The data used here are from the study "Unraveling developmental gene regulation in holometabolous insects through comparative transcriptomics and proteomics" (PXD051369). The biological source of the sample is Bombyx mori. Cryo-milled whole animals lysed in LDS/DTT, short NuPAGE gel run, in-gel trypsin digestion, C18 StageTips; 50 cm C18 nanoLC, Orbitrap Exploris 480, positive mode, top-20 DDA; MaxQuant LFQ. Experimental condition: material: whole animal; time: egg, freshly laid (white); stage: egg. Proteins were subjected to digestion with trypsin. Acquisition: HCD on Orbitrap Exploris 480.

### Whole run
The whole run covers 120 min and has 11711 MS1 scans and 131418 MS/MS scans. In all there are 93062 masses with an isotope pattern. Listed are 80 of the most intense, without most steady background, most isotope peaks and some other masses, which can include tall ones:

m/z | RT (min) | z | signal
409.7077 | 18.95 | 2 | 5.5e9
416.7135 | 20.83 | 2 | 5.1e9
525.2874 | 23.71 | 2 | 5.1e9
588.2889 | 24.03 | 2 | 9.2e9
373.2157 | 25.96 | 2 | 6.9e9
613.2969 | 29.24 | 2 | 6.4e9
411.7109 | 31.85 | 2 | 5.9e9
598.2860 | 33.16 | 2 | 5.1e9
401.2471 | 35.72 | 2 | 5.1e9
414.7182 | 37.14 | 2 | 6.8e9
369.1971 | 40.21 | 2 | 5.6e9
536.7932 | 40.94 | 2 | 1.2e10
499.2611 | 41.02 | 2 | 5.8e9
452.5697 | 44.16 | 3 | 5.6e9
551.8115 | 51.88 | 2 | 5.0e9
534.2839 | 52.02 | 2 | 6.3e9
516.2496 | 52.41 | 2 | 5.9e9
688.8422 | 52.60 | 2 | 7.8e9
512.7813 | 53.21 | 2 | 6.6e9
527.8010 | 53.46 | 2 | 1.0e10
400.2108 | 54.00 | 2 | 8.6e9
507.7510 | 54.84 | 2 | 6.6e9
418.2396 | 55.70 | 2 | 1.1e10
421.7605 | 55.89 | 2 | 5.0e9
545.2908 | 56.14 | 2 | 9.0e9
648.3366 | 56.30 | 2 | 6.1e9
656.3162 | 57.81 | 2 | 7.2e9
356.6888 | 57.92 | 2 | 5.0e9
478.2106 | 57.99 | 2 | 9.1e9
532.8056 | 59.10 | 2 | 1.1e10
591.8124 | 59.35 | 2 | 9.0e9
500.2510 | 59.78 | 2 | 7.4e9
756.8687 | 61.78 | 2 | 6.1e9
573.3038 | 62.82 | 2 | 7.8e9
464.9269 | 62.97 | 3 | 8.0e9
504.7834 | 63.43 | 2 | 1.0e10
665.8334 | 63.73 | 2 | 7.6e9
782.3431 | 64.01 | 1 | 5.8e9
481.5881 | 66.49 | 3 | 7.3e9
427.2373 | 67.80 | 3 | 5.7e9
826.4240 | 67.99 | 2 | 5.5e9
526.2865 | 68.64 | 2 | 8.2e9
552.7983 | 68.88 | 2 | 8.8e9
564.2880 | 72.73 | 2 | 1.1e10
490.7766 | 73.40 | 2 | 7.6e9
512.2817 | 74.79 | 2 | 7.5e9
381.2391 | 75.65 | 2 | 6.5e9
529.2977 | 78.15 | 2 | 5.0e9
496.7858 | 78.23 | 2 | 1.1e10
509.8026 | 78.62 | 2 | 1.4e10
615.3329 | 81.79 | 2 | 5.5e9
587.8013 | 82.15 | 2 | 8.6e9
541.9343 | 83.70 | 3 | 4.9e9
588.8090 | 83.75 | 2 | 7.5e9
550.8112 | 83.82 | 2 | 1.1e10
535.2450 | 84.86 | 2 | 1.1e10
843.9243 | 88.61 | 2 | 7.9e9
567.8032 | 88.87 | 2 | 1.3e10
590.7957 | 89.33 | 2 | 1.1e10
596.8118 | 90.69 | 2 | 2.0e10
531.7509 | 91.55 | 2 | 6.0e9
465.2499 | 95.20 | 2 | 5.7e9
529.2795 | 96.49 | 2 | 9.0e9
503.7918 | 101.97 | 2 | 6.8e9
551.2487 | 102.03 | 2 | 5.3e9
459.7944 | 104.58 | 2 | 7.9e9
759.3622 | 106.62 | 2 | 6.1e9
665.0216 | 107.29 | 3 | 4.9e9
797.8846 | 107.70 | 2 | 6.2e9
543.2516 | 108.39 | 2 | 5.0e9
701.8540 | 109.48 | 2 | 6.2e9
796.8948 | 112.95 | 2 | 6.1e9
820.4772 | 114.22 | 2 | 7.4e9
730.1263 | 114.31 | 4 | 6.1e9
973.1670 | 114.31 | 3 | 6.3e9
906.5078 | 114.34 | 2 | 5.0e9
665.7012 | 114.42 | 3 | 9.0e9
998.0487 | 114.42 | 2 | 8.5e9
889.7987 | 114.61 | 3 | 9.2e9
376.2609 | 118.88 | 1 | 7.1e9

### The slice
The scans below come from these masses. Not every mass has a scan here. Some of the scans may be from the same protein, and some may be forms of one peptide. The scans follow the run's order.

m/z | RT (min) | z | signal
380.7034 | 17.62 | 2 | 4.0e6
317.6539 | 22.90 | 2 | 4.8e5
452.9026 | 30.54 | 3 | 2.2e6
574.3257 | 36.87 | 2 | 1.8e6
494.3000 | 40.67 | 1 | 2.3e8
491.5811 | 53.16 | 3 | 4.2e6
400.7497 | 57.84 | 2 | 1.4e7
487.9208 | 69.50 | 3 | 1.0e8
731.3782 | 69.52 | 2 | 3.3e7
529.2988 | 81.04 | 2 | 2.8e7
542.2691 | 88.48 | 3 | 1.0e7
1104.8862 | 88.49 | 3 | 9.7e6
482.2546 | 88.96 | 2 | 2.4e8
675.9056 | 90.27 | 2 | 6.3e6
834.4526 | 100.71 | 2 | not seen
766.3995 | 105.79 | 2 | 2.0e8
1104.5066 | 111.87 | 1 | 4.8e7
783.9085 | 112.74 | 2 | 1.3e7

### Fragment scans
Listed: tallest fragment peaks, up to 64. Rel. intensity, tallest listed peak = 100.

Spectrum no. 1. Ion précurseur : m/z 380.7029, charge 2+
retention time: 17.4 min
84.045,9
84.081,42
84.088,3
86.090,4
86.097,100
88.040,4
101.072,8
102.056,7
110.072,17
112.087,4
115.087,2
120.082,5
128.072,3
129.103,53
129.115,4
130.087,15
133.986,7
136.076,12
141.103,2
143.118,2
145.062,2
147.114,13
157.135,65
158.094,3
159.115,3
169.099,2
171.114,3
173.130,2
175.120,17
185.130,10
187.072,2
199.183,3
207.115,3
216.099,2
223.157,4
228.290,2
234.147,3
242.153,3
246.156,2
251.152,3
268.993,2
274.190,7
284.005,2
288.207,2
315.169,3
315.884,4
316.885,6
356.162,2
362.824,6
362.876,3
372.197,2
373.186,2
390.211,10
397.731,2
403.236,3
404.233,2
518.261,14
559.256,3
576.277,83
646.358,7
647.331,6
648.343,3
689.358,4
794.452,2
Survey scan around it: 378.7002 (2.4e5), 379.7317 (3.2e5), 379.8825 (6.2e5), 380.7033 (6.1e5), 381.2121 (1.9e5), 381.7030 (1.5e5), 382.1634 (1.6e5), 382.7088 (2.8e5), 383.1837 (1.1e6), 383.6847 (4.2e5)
Fragment matches:
- y1+ +R, 175.120
- y3+ +SQ, 390.211
- y5+ +GE, 576.277
- y6+ +L, 689.358
- b2+ +AL, 185.130
- b3+ +G, 242.153
- y1-NH3+, 158.094
- y3-NH3+, 373.186
- y5-NH3+, 559.256
- a2+, 157.135
- internal LG-CO, 143.118
- internal LG, 171.114
- internal GE, 187.072
- internal SQ, 216.099
- imm(E-H2O), 84.045
- imm(L/I), 86.097
- imm(Q), 101.072
- imm(E), 102.056
- imm(R-NH3), 112.087
- imm(R), 129.115
Rank 1: ALGESQR
Confidence: possible

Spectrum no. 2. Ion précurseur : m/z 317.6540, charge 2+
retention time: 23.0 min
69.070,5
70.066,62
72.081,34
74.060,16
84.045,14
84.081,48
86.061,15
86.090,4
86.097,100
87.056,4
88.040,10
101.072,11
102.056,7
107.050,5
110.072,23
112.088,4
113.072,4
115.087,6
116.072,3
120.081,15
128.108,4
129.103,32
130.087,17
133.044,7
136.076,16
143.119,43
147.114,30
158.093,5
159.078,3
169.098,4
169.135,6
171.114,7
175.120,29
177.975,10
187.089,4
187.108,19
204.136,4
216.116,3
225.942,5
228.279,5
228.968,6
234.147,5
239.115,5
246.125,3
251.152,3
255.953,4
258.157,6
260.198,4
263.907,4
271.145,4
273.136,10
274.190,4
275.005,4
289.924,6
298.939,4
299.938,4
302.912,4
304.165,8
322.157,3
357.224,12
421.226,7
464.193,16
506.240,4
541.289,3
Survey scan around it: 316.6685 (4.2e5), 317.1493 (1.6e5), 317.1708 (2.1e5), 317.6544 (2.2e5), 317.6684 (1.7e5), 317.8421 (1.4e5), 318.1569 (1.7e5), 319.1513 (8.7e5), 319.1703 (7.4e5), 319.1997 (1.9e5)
Fragment matches: none
Rank 1: no confident match

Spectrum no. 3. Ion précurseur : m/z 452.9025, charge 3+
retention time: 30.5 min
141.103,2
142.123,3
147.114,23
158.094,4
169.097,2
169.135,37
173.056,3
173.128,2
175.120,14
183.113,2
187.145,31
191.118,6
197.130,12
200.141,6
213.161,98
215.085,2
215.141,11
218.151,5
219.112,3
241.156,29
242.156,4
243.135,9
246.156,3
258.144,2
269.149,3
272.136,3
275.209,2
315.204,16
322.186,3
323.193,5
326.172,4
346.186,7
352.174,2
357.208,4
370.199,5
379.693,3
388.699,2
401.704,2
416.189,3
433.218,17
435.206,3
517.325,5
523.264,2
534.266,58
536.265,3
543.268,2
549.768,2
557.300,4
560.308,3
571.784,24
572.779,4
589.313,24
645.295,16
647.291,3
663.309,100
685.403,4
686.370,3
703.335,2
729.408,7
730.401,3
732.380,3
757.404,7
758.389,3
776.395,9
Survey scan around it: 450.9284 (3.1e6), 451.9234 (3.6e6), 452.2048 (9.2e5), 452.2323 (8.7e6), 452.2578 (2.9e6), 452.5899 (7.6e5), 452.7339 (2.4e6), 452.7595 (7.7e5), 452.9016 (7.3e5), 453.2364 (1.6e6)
Fragment matches:
- y1+ +R, 175.120
- y6++, 357.208
- y10++, 571.784
- b2+ +TI, 215.141
- b10++, 543.268
- y1-NH3+, 158.094
- b2-H2O+, 197.130
- b10-H2O++, 534.266
- a2+, 187.145
Rank 1: TIGQEDRPSTPR
Confidence: probable

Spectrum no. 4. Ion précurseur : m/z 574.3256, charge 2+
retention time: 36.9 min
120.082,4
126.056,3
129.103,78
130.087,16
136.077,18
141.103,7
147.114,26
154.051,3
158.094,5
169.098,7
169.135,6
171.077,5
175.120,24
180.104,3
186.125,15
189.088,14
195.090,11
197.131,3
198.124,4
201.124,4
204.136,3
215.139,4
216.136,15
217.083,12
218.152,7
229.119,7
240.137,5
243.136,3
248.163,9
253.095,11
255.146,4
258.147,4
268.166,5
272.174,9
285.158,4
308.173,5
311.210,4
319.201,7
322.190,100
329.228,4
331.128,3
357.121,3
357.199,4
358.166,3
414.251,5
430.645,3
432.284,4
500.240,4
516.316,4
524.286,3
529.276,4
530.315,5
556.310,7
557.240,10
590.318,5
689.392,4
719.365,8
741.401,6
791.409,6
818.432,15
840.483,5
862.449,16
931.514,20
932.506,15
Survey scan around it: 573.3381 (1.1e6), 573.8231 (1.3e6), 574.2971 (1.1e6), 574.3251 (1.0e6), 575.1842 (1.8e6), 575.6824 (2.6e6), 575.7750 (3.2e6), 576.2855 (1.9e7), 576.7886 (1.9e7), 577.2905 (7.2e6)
Fragment matches:
- y1+ +K, 147.114
- y2+ +T, 248.163
- y3+ +A, 319.201
- y4+ +I, 432.284
- y6+ +QE, 689.392
- y7+ +E, 818.432
- y8+ +L, 931.514
- y9++ +K, 530.315
- b2+ +SK, 216.136
- y1-H2O+, 129.103
- y1-NH3+, 130.087
- b2-H2O+, 198.124
- b3-H2O+, 311.210
Rank 1: SKLEQEIATK selected as M+1
Confidence: confident

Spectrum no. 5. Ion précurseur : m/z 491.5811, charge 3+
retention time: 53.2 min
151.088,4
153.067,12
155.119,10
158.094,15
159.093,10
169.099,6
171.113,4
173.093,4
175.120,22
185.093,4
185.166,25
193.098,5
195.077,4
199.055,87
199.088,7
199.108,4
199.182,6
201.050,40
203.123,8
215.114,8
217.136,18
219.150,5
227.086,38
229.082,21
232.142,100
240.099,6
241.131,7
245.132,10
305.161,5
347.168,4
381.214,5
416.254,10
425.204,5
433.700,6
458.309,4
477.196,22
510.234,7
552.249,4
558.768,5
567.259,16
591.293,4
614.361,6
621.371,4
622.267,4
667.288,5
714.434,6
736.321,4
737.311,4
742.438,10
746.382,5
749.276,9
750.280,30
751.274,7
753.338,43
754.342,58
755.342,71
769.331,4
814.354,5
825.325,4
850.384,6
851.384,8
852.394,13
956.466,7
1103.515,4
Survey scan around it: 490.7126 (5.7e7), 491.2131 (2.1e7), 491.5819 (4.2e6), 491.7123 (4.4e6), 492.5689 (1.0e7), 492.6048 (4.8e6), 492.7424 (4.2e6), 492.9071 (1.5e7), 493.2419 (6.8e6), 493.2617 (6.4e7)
Fragment matches: none
Rank 1: no confident match

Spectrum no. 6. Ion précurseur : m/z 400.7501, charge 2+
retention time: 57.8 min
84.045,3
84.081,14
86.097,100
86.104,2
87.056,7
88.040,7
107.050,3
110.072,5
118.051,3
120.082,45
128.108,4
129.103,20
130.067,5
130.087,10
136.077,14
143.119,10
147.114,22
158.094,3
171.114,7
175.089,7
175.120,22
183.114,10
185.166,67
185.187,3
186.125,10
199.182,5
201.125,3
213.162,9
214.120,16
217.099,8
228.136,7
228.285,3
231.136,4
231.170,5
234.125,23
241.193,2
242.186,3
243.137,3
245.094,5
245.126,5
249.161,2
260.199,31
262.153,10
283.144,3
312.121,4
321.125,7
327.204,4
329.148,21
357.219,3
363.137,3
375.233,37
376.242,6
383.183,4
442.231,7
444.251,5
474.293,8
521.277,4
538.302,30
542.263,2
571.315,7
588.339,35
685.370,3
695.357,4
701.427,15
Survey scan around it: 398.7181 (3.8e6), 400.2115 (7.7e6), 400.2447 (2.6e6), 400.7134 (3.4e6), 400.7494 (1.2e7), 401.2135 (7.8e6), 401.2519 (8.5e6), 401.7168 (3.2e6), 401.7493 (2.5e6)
Fragment matches:
- y1+ +K, 147.114
- y2+ +L, 260.199
- y3+ +D, 375.233
- y4+ +V, 474.293
- y5+ +N, 588.339
- y6+ +I, 701.427
- b2+ +VI, 213.162
- b3+ +N, 327.204
- y1-H2O+, 129.103
- y1-NH3+, 130.087
- y2-H2O+, 242.186
- y3-H2O+, 357.219
- y5-NH3+, 571.315
- a2+, 185.166
- internal NV-CO, 186.125
- internal NV, 214.120
- internal IN, 228.136
- internal NVD, 329.148
- internal INVD, 442.231
- imm(K-NH3), 84.081
- imm(L/I), 86.097
- imm(N), 87.056
- imm(D), 88.040
Rank 1: VINVDLK
Confidence: likely

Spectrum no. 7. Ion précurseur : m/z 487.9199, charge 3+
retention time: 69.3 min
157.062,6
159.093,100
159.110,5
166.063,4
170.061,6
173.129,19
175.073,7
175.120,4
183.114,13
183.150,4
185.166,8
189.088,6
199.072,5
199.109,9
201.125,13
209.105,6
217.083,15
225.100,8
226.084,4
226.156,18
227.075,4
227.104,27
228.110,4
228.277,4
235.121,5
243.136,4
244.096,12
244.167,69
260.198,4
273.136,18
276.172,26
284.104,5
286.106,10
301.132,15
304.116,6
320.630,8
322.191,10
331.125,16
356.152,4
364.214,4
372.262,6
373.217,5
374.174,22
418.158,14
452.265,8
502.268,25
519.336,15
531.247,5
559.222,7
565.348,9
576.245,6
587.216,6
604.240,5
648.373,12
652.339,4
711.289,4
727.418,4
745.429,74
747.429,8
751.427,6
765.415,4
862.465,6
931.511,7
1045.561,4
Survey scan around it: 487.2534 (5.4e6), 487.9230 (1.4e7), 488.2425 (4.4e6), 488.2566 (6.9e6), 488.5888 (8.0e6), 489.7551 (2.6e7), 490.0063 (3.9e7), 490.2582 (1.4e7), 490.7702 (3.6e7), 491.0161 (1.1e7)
Fragment matches:
- y2+ +PK, 244.167
- y3+ +K, 372.262
- y4+ +F, 519.336
- y5+ +E, 648.373
- y6+ +P, 745.429
- y6++, 373.217
- y7+ +W, 931.511
- y8+ +N, 1045.561
- b2+ +IS, 201.125
- b5+ +SEN, 531.247
- y2-H2O+, 226.156
- y6-H2O+, 727.418
- y6-H2O++, 364.214
- b2-H2O+, 183.114
- a2+, 173.129
- internal SS-H2O, 157.062
- internal SS, 175.073
- internal SE-CO, 189.088
- internal SE-H2O, 199.072
- internal PE-CO, 199.109
- internal SE, 217.083
- internal EN-H2O, 226.084
- internal PE, 227.104
- internal EN, 244.096
- internal NW-CO, 273.136
- internal FK, 276.172
- internal SSE-H2O, 286.106
- internal NW, 301.132
- internal SSE, 304.116
- internal SEN, 331.125
- internal PEF, 374.174
- internal SSEN, 418.158
- internal PEFK, 502.268
- imm(W), 159.093
Rank 1: ISSENWPEFKPK
Confidence: confident

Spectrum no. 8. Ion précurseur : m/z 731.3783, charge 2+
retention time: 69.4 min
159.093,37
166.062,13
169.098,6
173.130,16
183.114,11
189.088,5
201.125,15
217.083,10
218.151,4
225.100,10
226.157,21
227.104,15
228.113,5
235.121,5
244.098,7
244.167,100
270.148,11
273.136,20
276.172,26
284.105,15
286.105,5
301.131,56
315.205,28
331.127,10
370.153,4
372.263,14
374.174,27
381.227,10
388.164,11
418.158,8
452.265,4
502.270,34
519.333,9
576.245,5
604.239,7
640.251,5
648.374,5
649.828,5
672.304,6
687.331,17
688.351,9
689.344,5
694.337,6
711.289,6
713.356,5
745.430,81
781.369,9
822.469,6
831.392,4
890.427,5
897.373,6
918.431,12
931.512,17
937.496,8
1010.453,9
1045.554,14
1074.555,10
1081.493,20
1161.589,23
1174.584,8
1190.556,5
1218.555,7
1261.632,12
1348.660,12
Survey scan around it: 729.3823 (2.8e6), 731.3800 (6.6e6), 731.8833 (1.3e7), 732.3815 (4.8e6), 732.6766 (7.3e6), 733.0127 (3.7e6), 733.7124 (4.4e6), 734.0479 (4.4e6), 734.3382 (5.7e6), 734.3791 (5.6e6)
The same neutral mass as scan 7, at another charge and at about the same time. Shared peaks include that scan's b2+, y2+, y3+, y4+, y5+, y6+, y7+ and y8+.
Fragment matches:
- y2+ +PK, 244.167
- y3+ +K, 372.263
- y4+ +F, 519.333
- y5+ +E, 648.374
- y6+ +P, 745.430
- y7+ +W, 931.512
- y8+ +N, 1045.554
- y10+ +SE, 1261.632
- y11+ +S, 1348.660
- b2+ +IS, 201.125
- y2-H2O+, 226.157
- b2-H2O+, 183.114
- b3-H2O+, 270.148
- a2+, 173.130
- internal SEN, 331.127
- internal PEF, 374.174
- internal SSEN, 418.158
- internal PEFK, 502.270
- imm(W), 159.093
Rank 1: ISSENWPEFKPK
Confidence: confident

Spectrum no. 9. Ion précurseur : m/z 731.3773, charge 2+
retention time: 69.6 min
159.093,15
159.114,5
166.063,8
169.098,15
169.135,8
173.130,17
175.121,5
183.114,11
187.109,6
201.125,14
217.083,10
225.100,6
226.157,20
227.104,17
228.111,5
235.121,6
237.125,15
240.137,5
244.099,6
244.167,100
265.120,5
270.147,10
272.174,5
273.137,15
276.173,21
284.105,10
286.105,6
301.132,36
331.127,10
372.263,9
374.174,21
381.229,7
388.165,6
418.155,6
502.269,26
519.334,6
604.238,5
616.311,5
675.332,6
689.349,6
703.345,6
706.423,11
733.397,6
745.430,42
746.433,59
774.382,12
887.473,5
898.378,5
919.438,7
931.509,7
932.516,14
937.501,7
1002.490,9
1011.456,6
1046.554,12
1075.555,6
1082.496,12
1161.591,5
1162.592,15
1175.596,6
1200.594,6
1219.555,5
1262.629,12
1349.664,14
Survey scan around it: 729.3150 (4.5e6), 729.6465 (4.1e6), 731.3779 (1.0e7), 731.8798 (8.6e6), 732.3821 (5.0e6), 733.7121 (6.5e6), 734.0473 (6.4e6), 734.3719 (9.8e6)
Same precursor as scan 8 and at about the same time. Shared peaks include scan 8's b2+, y2+, y3+, y4+, y6+ and y7+.
Fragment matches:
- y2+ +PK, 244.167
- y3+ +K, 372.263
- y4+ +F, 519.334
- y6+ +PE, 745.430
- y7+ +W, 931.509
- b2+ +IS, 201.125
- y2-H2O+, 226.157
- b2-H2O+, 183.114
- b3-H2O+, 270.147
- a2+, 173.130
- internal SEN, 331.127
- internal PEF, 374.174
- internal PEFK, 502.269
- imm(W), 159.093
Rank 1: ISSENWPEFKPK
Confidence: confident

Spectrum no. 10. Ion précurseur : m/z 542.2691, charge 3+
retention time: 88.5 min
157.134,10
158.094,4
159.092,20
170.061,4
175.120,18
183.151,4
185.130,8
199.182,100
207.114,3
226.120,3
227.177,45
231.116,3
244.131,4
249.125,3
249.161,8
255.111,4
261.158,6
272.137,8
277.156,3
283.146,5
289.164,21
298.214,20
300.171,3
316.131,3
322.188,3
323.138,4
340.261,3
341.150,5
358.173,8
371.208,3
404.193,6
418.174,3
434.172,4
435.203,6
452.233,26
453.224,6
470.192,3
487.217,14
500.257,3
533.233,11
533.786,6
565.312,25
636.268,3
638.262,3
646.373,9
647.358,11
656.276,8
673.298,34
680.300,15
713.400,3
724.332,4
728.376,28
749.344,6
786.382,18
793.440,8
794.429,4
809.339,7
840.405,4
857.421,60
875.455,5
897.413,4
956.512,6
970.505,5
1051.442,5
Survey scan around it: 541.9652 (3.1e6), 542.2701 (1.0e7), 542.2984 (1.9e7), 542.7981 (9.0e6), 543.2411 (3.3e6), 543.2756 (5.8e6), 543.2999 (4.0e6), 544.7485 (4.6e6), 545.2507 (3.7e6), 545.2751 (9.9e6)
Fragment matches:
- y1+ +R, 175.120
- y2+ +N, 289.164
- y3+ +D, 404.193
- y4+ +E, 533.233
- y5+ +F, 680.300
- y6+ +E, 809.339
- y9+ +GGQ, 1051.442
- b2+ +LL, 227.177
- b3+ +L, 340.261
- y1-NH3+, 158.094
- y2-NH3+, 272.137
- a2+, 199.182
- internal LLA, 298.214
Rank 1: LLLAYGGQEFEDNR
Confidence: probable
Could also be: YDKDNLFYIYNR selected as M+1 - unlikely
Different peptides fit this precursor.

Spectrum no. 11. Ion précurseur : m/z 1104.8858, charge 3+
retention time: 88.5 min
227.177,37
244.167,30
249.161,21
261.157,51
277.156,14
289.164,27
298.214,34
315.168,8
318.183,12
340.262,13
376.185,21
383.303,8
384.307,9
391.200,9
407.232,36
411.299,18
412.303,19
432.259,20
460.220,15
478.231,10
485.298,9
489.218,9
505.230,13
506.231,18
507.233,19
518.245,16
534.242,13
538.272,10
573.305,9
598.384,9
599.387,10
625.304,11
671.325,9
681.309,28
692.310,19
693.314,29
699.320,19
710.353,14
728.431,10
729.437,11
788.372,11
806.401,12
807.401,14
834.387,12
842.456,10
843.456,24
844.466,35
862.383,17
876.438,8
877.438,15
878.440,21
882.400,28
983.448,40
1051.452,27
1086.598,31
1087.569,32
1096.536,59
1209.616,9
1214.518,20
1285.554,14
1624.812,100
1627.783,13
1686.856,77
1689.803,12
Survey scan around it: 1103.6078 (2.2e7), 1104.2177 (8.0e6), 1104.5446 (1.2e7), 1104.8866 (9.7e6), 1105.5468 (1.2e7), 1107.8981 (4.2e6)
Fragment matches:
- y2+ +NR, 289.164
- y9+, 1051.452
- y10+ +Y, 1214.518
- y11+ +A, 1285.554
- y14+ +LLL, 1624.812
Rank 1: FYYFPVKALGESQ[Deamidated]RLLLAYGGQEFEDNR selected as M+1
Confidence: unlikely
Could also be: FYYFPVKALGESQRLLLAYGGQEFEDNR selected as M+2 - unlikely
Deamidation and a 13C precursor both add about 1 Da.

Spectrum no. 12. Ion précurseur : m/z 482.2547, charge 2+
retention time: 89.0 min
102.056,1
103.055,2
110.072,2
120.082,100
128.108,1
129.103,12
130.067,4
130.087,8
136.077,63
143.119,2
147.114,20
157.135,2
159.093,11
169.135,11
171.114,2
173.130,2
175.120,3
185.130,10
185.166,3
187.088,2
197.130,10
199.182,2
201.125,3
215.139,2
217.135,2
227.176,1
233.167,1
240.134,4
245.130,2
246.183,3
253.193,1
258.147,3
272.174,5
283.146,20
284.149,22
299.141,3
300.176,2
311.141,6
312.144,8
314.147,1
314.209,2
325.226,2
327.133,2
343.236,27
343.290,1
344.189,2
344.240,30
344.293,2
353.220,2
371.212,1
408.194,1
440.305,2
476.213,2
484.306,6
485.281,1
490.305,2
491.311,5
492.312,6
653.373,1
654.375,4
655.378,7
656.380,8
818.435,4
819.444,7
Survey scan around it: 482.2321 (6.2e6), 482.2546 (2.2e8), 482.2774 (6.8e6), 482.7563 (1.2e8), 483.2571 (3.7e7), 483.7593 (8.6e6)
Fragment matches:
- y1+ +K, 147.114
- y2+ +V, 246.183
- y3+ +P, 343.236
- y4+ +F, 490.305
- y5+ +Y, 653.373
- b2+ +FY, 311.141
- y1-H2O+, 129.103
- y1-NH3+, 130.087
- y3-H2O+, 325.226
- a2+, 283.146
- internal PV-CO, 169.135
- internal PV, 197.130
- internal FP-CO, 217.135
- internal FP, 245.130
- internal YFP, 408.194
- imm(F), 120.082
- imm(Y), 136.077
Rank 1: FYYFPVK
Confidence: confident

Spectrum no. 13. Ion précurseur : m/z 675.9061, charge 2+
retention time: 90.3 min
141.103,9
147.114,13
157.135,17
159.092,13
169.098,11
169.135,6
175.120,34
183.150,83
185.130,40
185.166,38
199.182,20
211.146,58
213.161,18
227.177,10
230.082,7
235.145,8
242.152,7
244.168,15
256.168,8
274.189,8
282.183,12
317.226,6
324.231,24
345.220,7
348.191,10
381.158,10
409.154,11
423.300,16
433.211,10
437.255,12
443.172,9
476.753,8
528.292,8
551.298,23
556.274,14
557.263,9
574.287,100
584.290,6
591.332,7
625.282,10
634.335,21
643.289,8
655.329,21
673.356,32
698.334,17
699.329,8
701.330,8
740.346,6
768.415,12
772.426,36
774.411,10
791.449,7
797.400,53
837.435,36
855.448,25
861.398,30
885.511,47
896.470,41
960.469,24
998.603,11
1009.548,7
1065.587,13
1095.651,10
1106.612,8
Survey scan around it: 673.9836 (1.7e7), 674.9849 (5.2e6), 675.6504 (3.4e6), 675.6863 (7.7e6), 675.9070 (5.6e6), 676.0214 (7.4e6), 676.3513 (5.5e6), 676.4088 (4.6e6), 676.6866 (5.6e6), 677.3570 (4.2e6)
Fragment matches:
- y1+ +K, 147.114
- y3+ +NS, 348.191
- y5+ +PE, 574.287
- y6+ +V, 673.356
- y7+ +V, 772.426
- y8+ +I, 885.511
- y9+ +I, 998.603
- y10+ +P, 1095.651
- b2+ +LA, 185.130
- b3+ +A, 256.168
- y5-H2O+, 556.274
- y5-NH3+, 557.263
- a2+, 157.135
- internal API, 282.183
- internal PII, 324.231
- internal PIIV, 423.300
Rank 1: LAAPIIVVPENSK
Confidence: confident
Probable co-eluting peptide: IVSM[Oxidation]HALSPIVYM[Oxidation]NYVR (3+, m/z 675.68): y1+ 175.120, b2+ 213.161, y2+ 274.189, y3+ 437.255, y4+ 551.298, b5+ 584.290, b6+ 655.329, y5+ 698.334, b7+ 768.415, b8+ 855.448, y6+ 861.398, y7+ 960.469, b10+ 1065.587

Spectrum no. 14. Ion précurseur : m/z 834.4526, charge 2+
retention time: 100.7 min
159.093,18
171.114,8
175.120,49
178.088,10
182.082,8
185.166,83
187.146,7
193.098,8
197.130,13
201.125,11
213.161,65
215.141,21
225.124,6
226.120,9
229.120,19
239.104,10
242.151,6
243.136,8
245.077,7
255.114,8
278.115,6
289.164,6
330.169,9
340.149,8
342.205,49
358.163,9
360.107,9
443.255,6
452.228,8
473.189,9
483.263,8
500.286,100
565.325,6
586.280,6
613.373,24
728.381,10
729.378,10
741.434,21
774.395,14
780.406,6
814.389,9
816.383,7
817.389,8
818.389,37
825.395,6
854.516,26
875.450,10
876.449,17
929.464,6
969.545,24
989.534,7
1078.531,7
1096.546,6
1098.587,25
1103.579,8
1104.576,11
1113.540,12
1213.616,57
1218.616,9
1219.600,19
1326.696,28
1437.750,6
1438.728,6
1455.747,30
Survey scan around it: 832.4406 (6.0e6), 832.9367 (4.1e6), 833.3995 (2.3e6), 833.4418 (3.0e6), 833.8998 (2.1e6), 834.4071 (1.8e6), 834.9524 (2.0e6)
Fragment matches:
- y1+ +R, 175.120
- y4+ +PVE, 500.286
- y5+ +I, 613.373
- y6+ +Q, 741.434
- y7+ +L, 854.516
- y8+ +D, 969.545
- y9+ +E, 1098.587
- y10+ +D, 1213.616
- y11+ +I, 1326.696
- y12+ +E, 1455.747
- y12++, 728.381
- b2+ +IV, 213.161
- b3+ +E, 342.205
- b7+, 814.389
- y4-NH3+, 483.263
- y12-NH3+, 1438.728
- a2+, 185.166
- internal PV, 197.130
- internal VE-CO, 201.125
- internal EI-CO, 215.141
- internal EI-H2O, 225.124
- internal VE, 229.120
- internal LQ, 242.151
- internal EI, 243.136
- internal DE, 245.077
- internal EID, 358.163
- internal DED, 360.107
- internal IDED, 473.189
Rank 1: IVEIDEDLQIPVER
Confidence: confident

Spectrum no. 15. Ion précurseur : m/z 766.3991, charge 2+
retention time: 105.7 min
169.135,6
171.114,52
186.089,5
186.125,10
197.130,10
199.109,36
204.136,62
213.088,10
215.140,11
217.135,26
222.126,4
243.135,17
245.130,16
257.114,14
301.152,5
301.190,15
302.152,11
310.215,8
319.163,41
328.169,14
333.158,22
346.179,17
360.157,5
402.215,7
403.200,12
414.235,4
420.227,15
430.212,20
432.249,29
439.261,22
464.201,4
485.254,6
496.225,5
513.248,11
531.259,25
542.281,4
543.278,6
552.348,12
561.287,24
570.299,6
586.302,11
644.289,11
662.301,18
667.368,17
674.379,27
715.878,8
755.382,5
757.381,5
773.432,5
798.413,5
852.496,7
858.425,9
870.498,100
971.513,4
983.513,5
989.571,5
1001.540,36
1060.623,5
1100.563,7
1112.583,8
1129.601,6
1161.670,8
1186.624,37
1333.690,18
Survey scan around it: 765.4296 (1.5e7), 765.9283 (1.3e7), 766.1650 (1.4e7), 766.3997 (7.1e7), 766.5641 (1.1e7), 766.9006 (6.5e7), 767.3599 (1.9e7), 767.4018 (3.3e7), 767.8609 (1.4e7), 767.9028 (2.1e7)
Fragment matches:
- y2+ +GK, 204.136
- y3+ +D, 319.163
- y4+ +I, 432.249
- y5+ +E, 561.287
- y6+ +L, 674.379
- y8+ +PV, 870.498
- y9+ +M, 1001.540
- y10+ +Q, 1129.601
- y11+ +G, 1186.624
- y12+ +F, 1333.690
- y13++ +P, 715.878
- b2+ +TP, 199.109
- b3+ +F, 346.179
- b4+ +G, 403.200
- b5+ +Q, 531.259
- b6+ +M, 662.301
- b8+ +PV, 858.425
- b9+ +L, 971.513
- y2-H2O+, 186.125
- y3-H2O+, 301.152
- y4-H2O+, 414.235
- y5-H2O+, 543.278
- y8-H2O+, 852.496
- y10-NH3+, 1112.583
- b3-H2O+, 328.169
- b5-H2O+, 513.248
- b6-H2O+, 644.289
- a2+, 171.114
- internal PV-CO, 169.135
- internal GQ, 186.089
- internal PV, 197.130
- internal LE-CO, 215.140
- internal PF-CO, 217.135
- internal LE, 243.135
- internal PF, 245.130
- internal PFG, 302.152
- internal PVL, 310.215
- internal FGQ, 333.158
- internal PFGQ, 430.212
- internal PVLE, 439.261
- internal FGQM, 464.201
- internal PVLEID, 667.368
Rank 1: TPFGQMPVLEIDGK
Confidence: confident

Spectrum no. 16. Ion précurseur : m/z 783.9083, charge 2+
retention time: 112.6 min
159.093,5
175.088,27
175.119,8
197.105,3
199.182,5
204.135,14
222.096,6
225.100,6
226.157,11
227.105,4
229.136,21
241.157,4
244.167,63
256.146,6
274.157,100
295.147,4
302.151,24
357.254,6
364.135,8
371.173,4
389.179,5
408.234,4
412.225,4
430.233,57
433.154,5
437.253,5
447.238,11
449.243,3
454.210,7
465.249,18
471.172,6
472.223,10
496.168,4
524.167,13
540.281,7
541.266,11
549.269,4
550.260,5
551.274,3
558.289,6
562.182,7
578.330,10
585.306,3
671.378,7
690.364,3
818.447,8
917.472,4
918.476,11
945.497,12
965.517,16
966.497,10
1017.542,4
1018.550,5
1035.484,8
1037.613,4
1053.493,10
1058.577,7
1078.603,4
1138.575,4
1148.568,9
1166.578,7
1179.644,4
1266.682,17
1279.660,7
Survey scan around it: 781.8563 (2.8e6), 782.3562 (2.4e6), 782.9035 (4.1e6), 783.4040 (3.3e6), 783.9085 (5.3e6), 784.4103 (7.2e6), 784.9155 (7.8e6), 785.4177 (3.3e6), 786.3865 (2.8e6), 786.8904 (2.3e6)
Fragment matches: none
Rank 1: no confident match

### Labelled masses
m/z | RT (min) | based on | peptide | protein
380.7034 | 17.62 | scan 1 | ALGESQR (uncertain) | GST sigma, if the peptide is right
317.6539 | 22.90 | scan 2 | unassigned | -
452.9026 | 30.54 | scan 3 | TIGQEDRPSTPR | Vacuolar protein sorting-associated protein 13 (A0A8R2LXK8)
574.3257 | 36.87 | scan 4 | SKLEQEIATK selected as M+1 | Vacuolar protein sorting-associated protein 13 (A0A8R2LXK8)
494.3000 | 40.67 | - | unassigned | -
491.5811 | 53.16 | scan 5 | unassigned | -
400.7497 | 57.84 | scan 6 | VINVDLK (uncertain) | -
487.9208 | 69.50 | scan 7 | ISSENWPEFKPK | GST sigma
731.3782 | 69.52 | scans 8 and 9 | ISSENWPEFKPK | GST sigma
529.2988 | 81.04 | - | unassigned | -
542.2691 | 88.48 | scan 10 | LLLAYGGQEFEDNR | GST sigma
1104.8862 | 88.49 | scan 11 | FYYFPVKALGESQ[Deamidated]RLLLAYGGQEFEDNR selected as M+1 (only a guess) | GST sigma, if the peptide is right
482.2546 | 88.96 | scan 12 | FYYFPVK | GST sigma
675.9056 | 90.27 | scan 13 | LAAPIIVVPENSK | Vacuolar protein sorting-associated protein 13 (A0A8R2LXK8)
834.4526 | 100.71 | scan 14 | IVEIDEDLQIPVER | Vacuolar protein sorting-associated protein 13 (A0A8R2LXK8)
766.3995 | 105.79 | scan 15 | TPFGQMPVLEIDGK | GST sigma
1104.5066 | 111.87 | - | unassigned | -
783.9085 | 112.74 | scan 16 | unassigned | -

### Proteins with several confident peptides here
- Scans 3, 4, 13 and 14: 4 peptides of Vacuolar protein sorting-associated protein 13 (A0A8R2LXK8). These scans cover residues 231-240, 1210-1222, 1640-1651 and 2008-2021 of its 3273 residues.
- Scans 7, 8, 9, 10, 12 and 15: 4 peptides of glutathione transferase (GST sigma, Q5CCJ4). These scans cover residues 6-12 and 20-59 of its 204 residues. Scans 1 and 11 may belong here too.